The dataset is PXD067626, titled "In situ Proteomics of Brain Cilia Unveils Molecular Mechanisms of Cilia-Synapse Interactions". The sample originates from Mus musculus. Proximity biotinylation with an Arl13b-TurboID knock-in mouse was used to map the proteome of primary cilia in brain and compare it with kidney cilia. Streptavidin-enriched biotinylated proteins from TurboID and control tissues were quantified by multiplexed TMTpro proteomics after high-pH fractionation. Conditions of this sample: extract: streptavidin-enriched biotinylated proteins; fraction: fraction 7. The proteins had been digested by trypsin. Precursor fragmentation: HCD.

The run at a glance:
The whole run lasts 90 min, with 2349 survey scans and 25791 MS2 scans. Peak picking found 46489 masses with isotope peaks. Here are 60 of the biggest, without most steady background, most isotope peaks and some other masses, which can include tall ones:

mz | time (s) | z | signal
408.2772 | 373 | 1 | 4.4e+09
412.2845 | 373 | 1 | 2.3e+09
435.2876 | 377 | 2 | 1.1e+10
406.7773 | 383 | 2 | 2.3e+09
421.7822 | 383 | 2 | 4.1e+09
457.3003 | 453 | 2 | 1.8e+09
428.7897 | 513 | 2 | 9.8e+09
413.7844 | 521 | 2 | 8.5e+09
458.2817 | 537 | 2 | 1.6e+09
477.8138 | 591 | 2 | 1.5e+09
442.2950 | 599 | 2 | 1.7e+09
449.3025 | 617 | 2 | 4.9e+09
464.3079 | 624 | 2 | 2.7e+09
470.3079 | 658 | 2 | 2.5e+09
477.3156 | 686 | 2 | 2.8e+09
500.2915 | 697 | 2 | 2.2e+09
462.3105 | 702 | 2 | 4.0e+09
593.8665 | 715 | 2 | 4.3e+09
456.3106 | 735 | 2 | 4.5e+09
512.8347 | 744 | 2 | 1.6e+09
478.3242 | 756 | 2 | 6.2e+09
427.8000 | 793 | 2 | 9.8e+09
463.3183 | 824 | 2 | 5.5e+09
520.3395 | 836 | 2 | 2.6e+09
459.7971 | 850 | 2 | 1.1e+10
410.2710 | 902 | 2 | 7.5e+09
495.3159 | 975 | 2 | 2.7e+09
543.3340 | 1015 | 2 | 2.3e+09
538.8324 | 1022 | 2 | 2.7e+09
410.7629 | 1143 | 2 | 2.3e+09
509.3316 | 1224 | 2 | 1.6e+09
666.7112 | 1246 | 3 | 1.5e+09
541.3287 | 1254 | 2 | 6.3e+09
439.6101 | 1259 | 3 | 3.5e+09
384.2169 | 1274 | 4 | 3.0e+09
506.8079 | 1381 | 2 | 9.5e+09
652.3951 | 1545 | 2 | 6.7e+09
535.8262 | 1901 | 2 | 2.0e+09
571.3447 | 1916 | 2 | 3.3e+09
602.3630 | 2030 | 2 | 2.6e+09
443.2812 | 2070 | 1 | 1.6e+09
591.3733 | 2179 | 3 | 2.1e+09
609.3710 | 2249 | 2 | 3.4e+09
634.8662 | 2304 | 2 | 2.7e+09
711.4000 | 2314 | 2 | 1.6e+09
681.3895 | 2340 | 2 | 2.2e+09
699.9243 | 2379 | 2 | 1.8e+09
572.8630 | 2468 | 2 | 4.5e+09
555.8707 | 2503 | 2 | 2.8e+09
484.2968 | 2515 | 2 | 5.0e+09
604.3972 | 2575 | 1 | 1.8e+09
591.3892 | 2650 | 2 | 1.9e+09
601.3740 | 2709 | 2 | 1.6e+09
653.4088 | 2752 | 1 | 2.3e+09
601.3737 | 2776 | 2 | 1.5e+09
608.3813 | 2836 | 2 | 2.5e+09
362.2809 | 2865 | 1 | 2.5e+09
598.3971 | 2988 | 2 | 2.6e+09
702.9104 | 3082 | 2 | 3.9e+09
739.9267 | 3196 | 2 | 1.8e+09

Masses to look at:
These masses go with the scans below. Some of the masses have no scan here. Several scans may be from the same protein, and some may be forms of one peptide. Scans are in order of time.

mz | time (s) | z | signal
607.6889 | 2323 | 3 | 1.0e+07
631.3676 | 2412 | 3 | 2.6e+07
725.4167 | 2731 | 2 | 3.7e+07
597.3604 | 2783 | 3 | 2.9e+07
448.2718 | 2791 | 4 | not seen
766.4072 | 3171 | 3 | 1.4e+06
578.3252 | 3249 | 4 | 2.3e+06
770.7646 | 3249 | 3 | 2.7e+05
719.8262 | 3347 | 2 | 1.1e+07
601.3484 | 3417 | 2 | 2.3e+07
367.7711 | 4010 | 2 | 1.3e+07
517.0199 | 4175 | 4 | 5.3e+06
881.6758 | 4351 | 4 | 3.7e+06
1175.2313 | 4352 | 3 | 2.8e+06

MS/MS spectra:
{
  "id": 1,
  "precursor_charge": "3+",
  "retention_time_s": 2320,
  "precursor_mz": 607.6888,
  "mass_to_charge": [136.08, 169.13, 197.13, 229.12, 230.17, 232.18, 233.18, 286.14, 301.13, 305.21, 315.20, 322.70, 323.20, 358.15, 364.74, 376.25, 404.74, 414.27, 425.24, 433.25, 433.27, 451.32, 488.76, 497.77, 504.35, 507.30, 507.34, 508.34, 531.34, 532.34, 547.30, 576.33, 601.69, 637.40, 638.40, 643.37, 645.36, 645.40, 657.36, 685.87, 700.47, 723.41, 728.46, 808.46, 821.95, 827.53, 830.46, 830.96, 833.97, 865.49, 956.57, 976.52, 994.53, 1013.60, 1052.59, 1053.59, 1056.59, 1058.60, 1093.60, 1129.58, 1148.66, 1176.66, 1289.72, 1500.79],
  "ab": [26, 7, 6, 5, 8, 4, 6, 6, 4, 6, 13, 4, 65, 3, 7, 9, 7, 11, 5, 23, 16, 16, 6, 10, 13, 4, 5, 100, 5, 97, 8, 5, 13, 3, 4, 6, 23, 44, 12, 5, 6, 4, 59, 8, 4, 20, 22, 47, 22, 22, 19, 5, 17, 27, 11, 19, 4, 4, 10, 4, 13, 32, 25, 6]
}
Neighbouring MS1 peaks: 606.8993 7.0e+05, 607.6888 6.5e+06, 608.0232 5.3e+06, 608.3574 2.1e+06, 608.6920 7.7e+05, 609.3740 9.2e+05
Best hit: [+304.2071]-AGVPVVEGYHGK[+304.2071] 0.99
Ion assignments:
451.32 y1
508.34 y2
645.40 y3
323.20 y3^2
808.46 y4
404.74 y4^2
865.49 y5
433.25 y5^2
994.53 y6
497.77 y6^2
1093.60 y7
547.30 y7^2
1289.72 y9
645.36 y9^2
723.41 y11^2
376.25 b1
433.27 b2
532.34 b3
728.46 b5
827.53 b6
956.57 b7
1013.60 b8
1176.66 b9
657.36 b10^2
685.87 b11^2
976.52 y6-18
488.76 y6-18^2
504.35 a3
700.47 a5
1148.66 a9
601.69 precursor-18^3
169.13 int. VP-28
197.13 int. VP
229.12 int. VE
286.14 int. VEG
301.13 int. YH
358.15 int. GYH
425.24 int. PVVE
136.08 Imm-Y
305.21 whole tag

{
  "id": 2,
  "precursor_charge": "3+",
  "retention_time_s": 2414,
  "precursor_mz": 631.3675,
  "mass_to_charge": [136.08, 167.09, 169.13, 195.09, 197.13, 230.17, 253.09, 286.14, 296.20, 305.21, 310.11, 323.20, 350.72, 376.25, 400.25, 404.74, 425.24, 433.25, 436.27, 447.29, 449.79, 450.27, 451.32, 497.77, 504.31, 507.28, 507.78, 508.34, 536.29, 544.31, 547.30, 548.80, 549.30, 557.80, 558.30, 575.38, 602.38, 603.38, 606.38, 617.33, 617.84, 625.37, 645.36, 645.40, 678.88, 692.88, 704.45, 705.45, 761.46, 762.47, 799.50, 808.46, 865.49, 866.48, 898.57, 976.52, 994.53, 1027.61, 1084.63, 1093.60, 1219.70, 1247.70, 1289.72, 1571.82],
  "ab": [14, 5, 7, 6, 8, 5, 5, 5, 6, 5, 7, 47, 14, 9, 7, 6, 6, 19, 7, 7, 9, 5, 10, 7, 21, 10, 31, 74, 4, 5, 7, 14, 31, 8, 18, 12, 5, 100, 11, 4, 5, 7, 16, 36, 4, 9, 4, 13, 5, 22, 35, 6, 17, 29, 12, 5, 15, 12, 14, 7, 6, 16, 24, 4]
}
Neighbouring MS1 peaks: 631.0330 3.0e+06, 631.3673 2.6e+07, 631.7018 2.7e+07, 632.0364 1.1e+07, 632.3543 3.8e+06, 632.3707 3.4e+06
Compared with scan 1, this peptide measures about 71.04 Da heavier. Recurring here: that scan's y5, y5^2, y6, y6^2, y7, y7^2, y9 and y9^2. Moved by the same mass: that scan's b2 to 504.31 (b3 here), b3 to 603.38 (b4 here), b5 to 799.50 (b6 here), b6 to 898.57 (b7 here), b7 to 1027.61 (b8 here).
Best hit: [+304.2071]-AAGVPVVEGYHGK[+304.2071] 0.99
Ion assignments:
451.32 y1
508.34 y2
645.40 y3
323.20 y3^2
808.46 y4
404.74 y4^2
865.49 y5
433.25 y5^2
994.53 y6
497.77 y6^2
1093.60 y7
547.30 y7^2
1289.72 y9
645.36 y9^2
376.25 b1
447.29 b2
504.31 b3
603.38 b4
799.50 b6
898.57 b7
1027.61 b8
1084.63 b9
1247.70 b10
692.88 b11^2
976.52 y6-18
575.38 a4
1219.70 a10
625.37 precursor-18^3
167.09 int. HG-28
169.13 int. VP-28
195.09 int. HG
197.13 int. VP
286.14 int. VEG
296.20 int. VPV
425.24 int. PVVE
136.08 Imm-Y
305.21 whole tag

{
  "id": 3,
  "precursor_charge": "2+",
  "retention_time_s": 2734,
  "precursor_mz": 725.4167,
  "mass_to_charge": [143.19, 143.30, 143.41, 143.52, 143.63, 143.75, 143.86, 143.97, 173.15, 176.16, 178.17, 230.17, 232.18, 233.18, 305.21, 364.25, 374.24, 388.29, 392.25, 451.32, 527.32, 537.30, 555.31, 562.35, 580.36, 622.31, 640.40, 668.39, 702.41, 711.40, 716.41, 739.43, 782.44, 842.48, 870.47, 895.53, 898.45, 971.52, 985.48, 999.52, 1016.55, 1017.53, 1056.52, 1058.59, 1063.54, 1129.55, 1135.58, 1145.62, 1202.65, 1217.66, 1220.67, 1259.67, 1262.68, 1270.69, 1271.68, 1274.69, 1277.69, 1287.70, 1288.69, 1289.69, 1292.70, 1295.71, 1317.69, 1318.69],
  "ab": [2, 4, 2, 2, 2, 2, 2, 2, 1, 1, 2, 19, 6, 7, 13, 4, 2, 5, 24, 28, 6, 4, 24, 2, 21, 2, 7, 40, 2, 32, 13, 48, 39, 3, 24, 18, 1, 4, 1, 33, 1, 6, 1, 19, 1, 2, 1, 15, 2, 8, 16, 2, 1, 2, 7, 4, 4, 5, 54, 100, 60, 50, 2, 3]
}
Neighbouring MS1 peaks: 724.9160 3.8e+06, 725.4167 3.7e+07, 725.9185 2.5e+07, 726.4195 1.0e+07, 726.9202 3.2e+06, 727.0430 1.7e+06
Best hit: [+304.2071]-SYLAMEK[+304.2071] 0.99
Ion assignments:
451.32 y1
580.36 y2
711.40 y3
782.44 y4
895.53 y5
1058.59 y6
392.25 b1
555.31 b2
668.39 b3
739.43 b4
870.47 b5
999.52 b6
562.35 y2-18
537.30 b2-18
364.25 a1
527.32 a2
640.40 a3
842.48 a5
971.52 a6
716.41 precursor-18^2
305.21 whole tag

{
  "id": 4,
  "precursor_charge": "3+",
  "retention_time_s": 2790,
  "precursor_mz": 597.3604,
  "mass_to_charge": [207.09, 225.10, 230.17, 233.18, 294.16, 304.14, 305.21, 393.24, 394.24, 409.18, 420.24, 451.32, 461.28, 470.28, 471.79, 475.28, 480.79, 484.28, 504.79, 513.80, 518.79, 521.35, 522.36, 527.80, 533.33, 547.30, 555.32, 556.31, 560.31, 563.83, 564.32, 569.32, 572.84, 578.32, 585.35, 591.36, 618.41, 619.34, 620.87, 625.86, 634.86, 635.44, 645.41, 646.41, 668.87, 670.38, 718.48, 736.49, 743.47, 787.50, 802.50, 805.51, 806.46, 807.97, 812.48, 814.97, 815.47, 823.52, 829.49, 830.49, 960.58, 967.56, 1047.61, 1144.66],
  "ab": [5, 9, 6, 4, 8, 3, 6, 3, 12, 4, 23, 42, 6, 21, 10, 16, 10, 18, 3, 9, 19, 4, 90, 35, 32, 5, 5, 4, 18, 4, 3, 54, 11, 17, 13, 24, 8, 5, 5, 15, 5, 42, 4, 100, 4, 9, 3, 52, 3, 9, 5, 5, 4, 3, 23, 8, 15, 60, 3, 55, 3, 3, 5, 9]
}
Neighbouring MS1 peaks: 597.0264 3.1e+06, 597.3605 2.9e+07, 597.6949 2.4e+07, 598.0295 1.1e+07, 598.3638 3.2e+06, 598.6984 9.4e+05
Best hit: [+304.2071]-DLLPSHSTIAK[+304.2071] 0.99
Ion assignments:
451.32 y1
522.36 y2
635.44 y3
736.49 y4
823.52 y5
960.58 y6
480.79 y6^2
1047.61 y7
1144.66 y8
572.84 y8^2
420.24 b1
533.33 b2
646.41 b3
743.47 b4
830.49 b5
967.56 b6
484.28 b6^2
527.80 b7^2
578.32 b8^2
634.86 b9^2
670.38 b10^2
718.48 y4-18
805.51 y5-18
471.79 y6-18^2
563.83 y8-18^2
564.32 y8-17^2
620.87 y9-17^2
812.48 b5-18
475.28 b6-18^2
518.79 b7-18^2
569.32 b8-18^2
625.86 b9-18^2
618.41 a3
802.50 a5
591.36 precursor-18^3
207.09 int. SH-18
225.10 int. SH
409.18 int. PSHS
305.21 whole tag

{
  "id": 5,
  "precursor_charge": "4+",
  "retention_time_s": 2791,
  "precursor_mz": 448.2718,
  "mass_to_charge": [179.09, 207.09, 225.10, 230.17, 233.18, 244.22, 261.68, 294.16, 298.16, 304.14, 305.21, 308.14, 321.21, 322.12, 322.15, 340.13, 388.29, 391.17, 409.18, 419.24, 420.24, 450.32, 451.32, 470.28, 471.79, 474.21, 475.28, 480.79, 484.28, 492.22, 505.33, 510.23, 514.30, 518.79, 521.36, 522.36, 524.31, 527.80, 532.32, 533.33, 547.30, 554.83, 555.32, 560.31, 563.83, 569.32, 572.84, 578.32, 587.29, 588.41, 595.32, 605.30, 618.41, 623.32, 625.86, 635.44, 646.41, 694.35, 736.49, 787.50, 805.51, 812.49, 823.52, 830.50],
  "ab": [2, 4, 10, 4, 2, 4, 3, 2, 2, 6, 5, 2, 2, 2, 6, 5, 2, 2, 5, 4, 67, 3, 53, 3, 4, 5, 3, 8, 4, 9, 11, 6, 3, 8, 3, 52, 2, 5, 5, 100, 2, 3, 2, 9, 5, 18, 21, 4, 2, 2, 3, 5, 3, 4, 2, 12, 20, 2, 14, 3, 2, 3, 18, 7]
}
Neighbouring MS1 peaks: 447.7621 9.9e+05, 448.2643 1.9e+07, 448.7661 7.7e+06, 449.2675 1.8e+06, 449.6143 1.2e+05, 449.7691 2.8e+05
Same neutral mass as scan 4, at another charge and at about the same time. Shared peaks include that scan's b8^2, y1, y2, y3, y4, y5, y6^2 and y8^2.
Best hit: [+304.2071]-DLLPSHSTIAK[+304.2071] 0.99
Ion assignments:
451.32 y1
522.36 y2
261.68 y2^2
635.44 y3
736.49 y4
823.52 y5
480.79 y6^2
524.31 y7^2
572.84 y8^2
420.24 b1
533.33 b2
646.41 b3
830.50 b5
484.28 b6^2
527.80 b7^2
578.32 b8^2
805.51 y5-18
471.79 y6-18^2
563.83 y8-18^2
812.49 b5-18
475.28 b6-18^2
518.79 b7-18^2
569.32 b8-18^2
625.86 b9-18^2
505.33 a2
618.41 a3
207.09 int. SH-18
225.10 int. SH
304.14 int. PSH-18
322.15 int. PSH
409.18 int. PSHS
510.23 int. PSHST
623.32 int. PSHSTI
305.21 whole tag

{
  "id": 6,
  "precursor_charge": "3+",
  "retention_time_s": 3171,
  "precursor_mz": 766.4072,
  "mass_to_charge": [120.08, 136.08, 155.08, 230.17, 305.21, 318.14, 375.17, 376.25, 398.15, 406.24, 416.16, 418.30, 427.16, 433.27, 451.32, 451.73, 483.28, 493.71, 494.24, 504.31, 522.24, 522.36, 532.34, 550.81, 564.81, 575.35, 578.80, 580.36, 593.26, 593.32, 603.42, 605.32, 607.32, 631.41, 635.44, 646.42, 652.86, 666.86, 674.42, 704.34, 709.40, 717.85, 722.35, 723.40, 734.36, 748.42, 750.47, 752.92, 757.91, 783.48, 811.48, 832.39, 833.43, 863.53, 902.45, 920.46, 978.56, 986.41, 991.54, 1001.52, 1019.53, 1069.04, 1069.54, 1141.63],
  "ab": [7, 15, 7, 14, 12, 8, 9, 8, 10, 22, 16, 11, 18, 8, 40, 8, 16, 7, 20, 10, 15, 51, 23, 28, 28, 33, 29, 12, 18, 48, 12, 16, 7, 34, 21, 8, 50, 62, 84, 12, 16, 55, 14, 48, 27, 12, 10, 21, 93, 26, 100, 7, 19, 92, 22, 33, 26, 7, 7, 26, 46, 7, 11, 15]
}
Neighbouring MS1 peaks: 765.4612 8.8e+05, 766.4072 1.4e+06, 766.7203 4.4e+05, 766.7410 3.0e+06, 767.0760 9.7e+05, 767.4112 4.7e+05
Best hit: [+304.2071]-QGDEVSVHYDPMIAK[+304.2071] 0.99
Ion assignments:
451.32 y1
522.36 y2
635.44 y3
863.53 y5
978.56 y6
1141.63 y7
433.27 b1
605.32 b3
734.36 b4
833.43 b5
920.46 b6
1019.53 b7
578.80 b8^2
717.85 b10^2
902.45 b6-18
1001.52 b7-18
991.54 a7
416.16 int. HYD
136.08 Imm-Y
305.21 whole tag

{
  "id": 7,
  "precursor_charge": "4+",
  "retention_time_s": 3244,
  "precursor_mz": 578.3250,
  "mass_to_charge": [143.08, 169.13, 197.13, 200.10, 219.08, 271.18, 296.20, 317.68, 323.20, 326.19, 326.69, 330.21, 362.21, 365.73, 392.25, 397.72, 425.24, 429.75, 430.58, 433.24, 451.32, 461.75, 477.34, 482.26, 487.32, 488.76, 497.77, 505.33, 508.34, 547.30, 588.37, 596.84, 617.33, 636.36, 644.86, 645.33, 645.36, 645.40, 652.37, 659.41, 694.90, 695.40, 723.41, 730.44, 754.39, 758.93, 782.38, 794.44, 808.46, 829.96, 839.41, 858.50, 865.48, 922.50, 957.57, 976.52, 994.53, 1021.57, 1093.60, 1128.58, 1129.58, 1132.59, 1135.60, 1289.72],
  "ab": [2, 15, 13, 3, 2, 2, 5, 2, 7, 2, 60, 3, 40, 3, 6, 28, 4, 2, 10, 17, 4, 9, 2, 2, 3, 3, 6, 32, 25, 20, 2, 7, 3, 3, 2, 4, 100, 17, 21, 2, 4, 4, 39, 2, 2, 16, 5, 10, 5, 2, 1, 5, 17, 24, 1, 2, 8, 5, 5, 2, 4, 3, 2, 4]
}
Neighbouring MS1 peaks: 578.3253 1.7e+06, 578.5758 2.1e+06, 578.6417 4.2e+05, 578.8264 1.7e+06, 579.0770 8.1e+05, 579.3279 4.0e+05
Relative to scan 2, the neutral mass is about 418.19 Da heavier. Recurring here: scan 2's y4, y5^2, y6, y6^2, y7, y7^2, y9 and y9^2. Shifted by that mass: scan 2's b1 to 794.44 (b5 here), b2 to 865.48 (b6 here), b3 to 922.50 (b7 here), b4 to 1021.57 (b8 here).
Best hit: [+304.2071]-SIM[+15.9949]AAAGVPVVEGYHGK[+304.2071] 0.99
Ion assignments:
451.32 y1
508.34 y2
645.40 y3
323.20 y3^2
808.46 y4
433.24 y5^2
994.53 y6
497.77 y6^2
1093.60 y7
547.30 y7^2
596.84 y8^2
1289.72 y9
645.36 y9^2
430.58 y9^3
694.90 y10^2
758.93 y12^2
829.96 y14^2
392.25 b1
505.33 b2
652.37 b3
723.41 b4
794.44 b5
865.48 b6
922.50 b7
1021.57 b8
976.52 y6-18
488.76 y6-18^2
636.36 y9-18^2
487.32 b2-18
588.37 b3-64
659.41 b4-64
730.44 b5-64
858.50 b7-64
957.57 b8-64
477.34 a2
143.08 int. AA
169.13 int. VP-28
197.13 int. VP
200.10 int. AAG
219.08 int. M[+15.9949]A
296.20 int. VPV
425.24 int. PVVE
482.26 int. PVVEG
645.33 int. PVVEGY
695.40 y10^2+i

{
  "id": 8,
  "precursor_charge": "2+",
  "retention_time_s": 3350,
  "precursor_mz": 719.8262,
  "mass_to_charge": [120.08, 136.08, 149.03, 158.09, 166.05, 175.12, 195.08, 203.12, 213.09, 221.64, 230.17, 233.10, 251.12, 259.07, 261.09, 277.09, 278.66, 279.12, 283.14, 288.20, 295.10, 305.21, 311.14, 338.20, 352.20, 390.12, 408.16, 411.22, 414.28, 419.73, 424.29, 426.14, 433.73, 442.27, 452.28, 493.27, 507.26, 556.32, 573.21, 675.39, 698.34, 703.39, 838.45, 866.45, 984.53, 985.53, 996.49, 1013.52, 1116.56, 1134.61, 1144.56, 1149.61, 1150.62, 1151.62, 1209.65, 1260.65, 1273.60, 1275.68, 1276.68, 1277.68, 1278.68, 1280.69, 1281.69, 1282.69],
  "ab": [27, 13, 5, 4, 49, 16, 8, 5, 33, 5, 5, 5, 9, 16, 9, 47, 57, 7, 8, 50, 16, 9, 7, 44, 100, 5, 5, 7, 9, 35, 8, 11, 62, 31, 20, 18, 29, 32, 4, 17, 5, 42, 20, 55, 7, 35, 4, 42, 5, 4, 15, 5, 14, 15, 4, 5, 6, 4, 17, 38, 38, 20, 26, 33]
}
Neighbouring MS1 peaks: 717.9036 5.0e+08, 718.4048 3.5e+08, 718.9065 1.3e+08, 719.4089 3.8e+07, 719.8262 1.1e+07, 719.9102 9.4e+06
Best hit: [+304.2071]-HNFYFMEM[+15.9949] 0.99
Ion assignments:
166.05 y1
295.10 y2
426.14 y3
573.21 y4
442.27 b1
556.32 b2
703.39 b3
866.45 b4
433.73 b4^2
1013.52 b5
507.26 b5^2
1144.56 b6
1273.60 b7
277.09 y2-18
996.49 b5-17
414.28 a1
675.39 a3
838.45 a4
985.53 a5
1116.56 a6
408.16 int. FME
120.08 Imm-F
136.08 Imm-Y
305.21 whole tag

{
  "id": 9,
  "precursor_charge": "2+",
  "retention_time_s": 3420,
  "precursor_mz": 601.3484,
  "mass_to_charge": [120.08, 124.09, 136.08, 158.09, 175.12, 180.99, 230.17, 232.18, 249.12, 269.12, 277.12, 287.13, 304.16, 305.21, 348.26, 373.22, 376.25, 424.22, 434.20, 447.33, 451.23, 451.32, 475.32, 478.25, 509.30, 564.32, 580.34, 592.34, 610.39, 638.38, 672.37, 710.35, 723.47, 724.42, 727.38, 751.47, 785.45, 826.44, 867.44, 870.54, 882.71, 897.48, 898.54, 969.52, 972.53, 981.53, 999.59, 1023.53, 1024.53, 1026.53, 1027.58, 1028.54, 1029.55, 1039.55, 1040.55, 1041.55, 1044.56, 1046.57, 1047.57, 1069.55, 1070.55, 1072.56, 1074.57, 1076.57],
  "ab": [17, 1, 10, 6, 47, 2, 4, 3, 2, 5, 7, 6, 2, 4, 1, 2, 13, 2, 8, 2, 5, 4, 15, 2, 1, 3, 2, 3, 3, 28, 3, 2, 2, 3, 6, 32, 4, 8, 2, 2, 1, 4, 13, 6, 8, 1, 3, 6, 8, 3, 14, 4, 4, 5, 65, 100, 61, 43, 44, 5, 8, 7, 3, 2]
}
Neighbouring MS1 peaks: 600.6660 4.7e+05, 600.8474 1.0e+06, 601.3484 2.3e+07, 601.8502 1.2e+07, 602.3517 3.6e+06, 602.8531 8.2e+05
Best hit: [+304.2071]-AVYLFER 0.99
Ion assignments:
175.12 y1
304.16 y2
451.23 y3
564.32 y4
727.38 y5
826.44 y6
376.25 b1
475.32 b2
638.38 b3
751.47 b4
898.54 b5
1027.58 b6
158.09 y1-17
287.13 y2-17
434.20 y3-17
710.35 y5-17
348.26 a1
447.33 a2
610.39 a3
723.47 a4
870.54 a5
999.59 a6
592.34 precursor-18^2
424.22 int. YLF
120.08 Imm-F
136.08 Imm-Y
305.21 whole tag

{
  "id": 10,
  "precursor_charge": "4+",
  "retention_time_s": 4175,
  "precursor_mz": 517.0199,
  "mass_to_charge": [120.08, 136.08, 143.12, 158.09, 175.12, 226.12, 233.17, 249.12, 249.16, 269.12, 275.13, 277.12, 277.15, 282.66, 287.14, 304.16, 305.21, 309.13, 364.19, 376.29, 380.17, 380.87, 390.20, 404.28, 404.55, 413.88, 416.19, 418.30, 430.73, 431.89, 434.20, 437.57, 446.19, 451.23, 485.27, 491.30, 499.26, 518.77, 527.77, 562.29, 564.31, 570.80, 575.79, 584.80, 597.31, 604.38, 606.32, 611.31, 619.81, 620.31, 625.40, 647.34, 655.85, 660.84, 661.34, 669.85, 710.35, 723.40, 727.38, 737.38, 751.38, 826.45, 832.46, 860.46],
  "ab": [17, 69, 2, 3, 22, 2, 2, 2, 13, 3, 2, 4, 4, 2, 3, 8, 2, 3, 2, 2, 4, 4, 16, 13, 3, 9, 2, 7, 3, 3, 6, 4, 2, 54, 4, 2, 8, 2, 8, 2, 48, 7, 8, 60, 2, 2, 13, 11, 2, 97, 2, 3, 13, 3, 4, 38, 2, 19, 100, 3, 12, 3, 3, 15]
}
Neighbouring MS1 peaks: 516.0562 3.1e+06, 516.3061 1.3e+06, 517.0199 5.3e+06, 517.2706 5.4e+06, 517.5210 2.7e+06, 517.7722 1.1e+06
Relative to scan 9, the neutral mass is about 863.37 Da heavier. The peaks in common include that scan's y1, y2, y3, y4, y5 and y6.
Best hit: [+304.2071]-VFGDHHGNAVYLFER 0.99
Ion assignments:
175.12 y1
304.16 y2
451.23 y3
226.12 y3^2
564.31 y4
282.66 y4^2
727.38 y5
364.19 y5^2
826.45 y6
404.28 b1
723.40 b4
860.46 b5
430.73 b5^2
499.26 b6^2
527.77 b7^2
584.80 b8^2
390.20 b8^3
620.31 b9^2
413.88 b9^3
669.85 b10^2
751.38 b11^2
158.09 y1-17
287.14 y2-17
434.20 y3-17
710.35 y5-17
518.77 b7-18^2
575.79 b8-18^2
611.31 b9-18^2
660.84 b10-18^2
661.34 b10-17^2
376.29 a1
832.46 a5
249.12 int. FE-28
249.16 int. YL-28
275.13 int. HH
277.12 int. FE
277.15 int. YL
309.13 int. HGN
380.17 int. HGNA
446.19 int. HHGN
120.08 Imm-F
136.08 Imm-Y
305.21 whole tag

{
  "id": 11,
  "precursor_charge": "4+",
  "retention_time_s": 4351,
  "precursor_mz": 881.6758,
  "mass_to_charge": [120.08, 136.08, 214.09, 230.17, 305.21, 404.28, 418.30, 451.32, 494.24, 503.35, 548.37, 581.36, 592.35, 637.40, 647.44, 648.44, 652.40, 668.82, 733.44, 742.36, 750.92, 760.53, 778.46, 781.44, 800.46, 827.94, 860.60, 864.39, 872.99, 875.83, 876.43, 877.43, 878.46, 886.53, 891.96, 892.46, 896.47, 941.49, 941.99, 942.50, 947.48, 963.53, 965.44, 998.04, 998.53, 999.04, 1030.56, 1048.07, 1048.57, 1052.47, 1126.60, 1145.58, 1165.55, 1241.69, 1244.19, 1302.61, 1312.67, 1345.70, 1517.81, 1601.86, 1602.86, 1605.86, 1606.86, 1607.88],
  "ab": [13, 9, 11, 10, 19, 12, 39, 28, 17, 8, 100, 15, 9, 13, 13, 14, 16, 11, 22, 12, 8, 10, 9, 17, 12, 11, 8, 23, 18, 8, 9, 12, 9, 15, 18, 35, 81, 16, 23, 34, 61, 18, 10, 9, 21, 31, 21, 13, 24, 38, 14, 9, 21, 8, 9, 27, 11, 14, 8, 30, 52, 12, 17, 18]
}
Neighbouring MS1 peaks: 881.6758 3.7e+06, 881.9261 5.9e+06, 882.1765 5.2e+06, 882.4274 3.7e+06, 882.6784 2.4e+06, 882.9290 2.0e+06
Best hit: [+304.2071]-IYAEDPDNNFM[+15.9949]PGAGPLVHLSTPSADMSTR 0.90
Ion assignments:
494.24 y4
864.39 y8
965.44 y9
1052.47 y10
1165.55 y11
1302.61 y12
947.48 y19^2
418.30 b1
581.36 b2
652.40 b3
781.44 b4
896.47 b5
878.46 b5-18
120.08 Imm-F
136.08 Imm-Y
305.21 whole tag

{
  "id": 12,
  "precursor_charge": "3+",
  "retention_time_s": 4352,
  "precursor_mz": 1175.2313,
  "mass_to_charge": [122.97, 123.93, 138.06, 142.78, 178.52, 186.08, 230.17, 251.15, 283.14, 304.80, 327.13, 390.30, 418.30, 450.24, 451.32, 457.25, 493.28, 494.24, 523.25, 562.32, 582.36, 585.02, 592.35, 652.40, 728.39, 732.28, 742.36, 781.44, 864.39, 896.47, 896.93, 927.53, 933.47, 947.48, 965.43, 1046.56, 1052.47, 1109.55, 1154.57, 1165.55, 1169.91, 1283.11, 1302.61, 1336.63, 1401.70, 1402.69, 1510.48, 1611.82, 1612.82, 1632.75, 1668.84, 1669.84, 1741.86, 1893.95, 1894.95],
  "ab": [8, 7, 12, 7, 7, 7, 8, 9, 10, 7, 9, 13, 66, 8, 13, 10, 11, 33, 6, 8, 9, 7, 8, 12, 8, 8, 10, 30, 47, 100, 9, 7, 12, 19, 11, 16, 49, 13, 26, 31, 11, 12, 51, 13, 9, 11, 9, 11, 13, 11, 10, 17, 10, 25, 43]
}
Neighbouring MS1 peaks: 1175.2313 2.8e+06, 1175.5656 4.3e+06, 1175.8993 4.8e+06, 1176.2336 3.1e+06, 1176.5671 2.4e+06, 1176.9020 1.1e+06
Same neutral mass as scan 11, at another charge and at about the same time. Shared peaks include that scan's b5, y4, y8, y9, y10, y11, y12 and y19^2.
Best hit: [+304.2071]-IYAEDPDNNFM[+15.9949]PGAGPLVHLSTPSADMSTR 0.99
Ion assignments:
494.24 y4
864.39 y8
965.43 y9
1052.47 y10
1165.55 y11
1302.61 y12
1611.82 y15
1668.84 y16
1893.95 y19
947.48 y19^2
418.30 b1
652.40 b3
781.44 b4
896.47 b5
1336.63 b9
390.30 a1
251.15 int. HL
283.14 int. PGAG
327.13 int. PDN
493.28 int. PGAGPL
1612.82 y15+i
1669.84 y16+i
1894.95 y19+i

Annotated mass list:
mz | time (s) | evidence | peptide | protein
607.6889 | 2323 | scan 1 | [+304.2071]-AGVPVVEGYHGK[+304.2071] | Mccc1
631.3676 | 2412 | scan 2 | [+304.2071]-AAGVPVVEGYHGK[+304.2071] | Mccc1
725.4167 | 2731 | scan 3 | [+304.2071]-SYLAMEK[+304.2071] | Mccc1
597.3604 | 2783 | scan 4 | [+304.2071]-DLLPSHSTIAK[+304.2071] | Mccc1
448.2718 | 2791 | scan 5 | [+304.2071]-DLLPSHSTIAK[+304.2071] | Mccc1
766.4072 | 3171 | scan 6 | [+304.2071]-QGDEVSVHYDPMIAK[+304.2071] | Mccc1
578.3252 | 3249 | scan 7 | [+304.2071]-SIM[+15.9949]AAAGVPVVEGYHGK[+304.2071] | Mccc1
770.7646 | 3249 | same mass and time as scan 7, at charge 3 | [+304.2071]-SIM[+15.9949]AAAGVPVVEGYHGK[+304.2071] | Mccc1
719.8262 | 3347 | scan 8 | [+304.2071]-HNFYFMEM[+15.9949] | Mccc1
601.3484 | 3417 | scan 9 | [+304.2071]-AVYLFER | Mccc1
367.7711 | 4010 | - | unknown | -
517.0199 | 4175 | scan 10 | [+304.2071]-VFGDHHGNAVYLFER | Mccc1
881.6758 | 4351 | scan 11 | [+304.2071]-IYAEDPDNNFM[+15.9949]PGAGPLVHLSTPSADMSTR | Mccc1
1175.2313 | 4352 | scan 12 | [+304.2071]-IYAEDPDNNFM[+15.9949]PGAGPLVHLSTPSADMSTR | Mccc1

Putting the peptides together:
- Scans 1, 2, 3, 4, 5, 6, 7, 8, 9, 10, 11 and 12: 10 peptides of Methylcrotonoyl-CoA carboxylase subunit alpha, mitochondrial (Mccc1, Q99MR8). These scans cover residues 102-108, 164-180, 256-270, 325-332, 382-411, 418-432 and 491-501 of its 717 residues.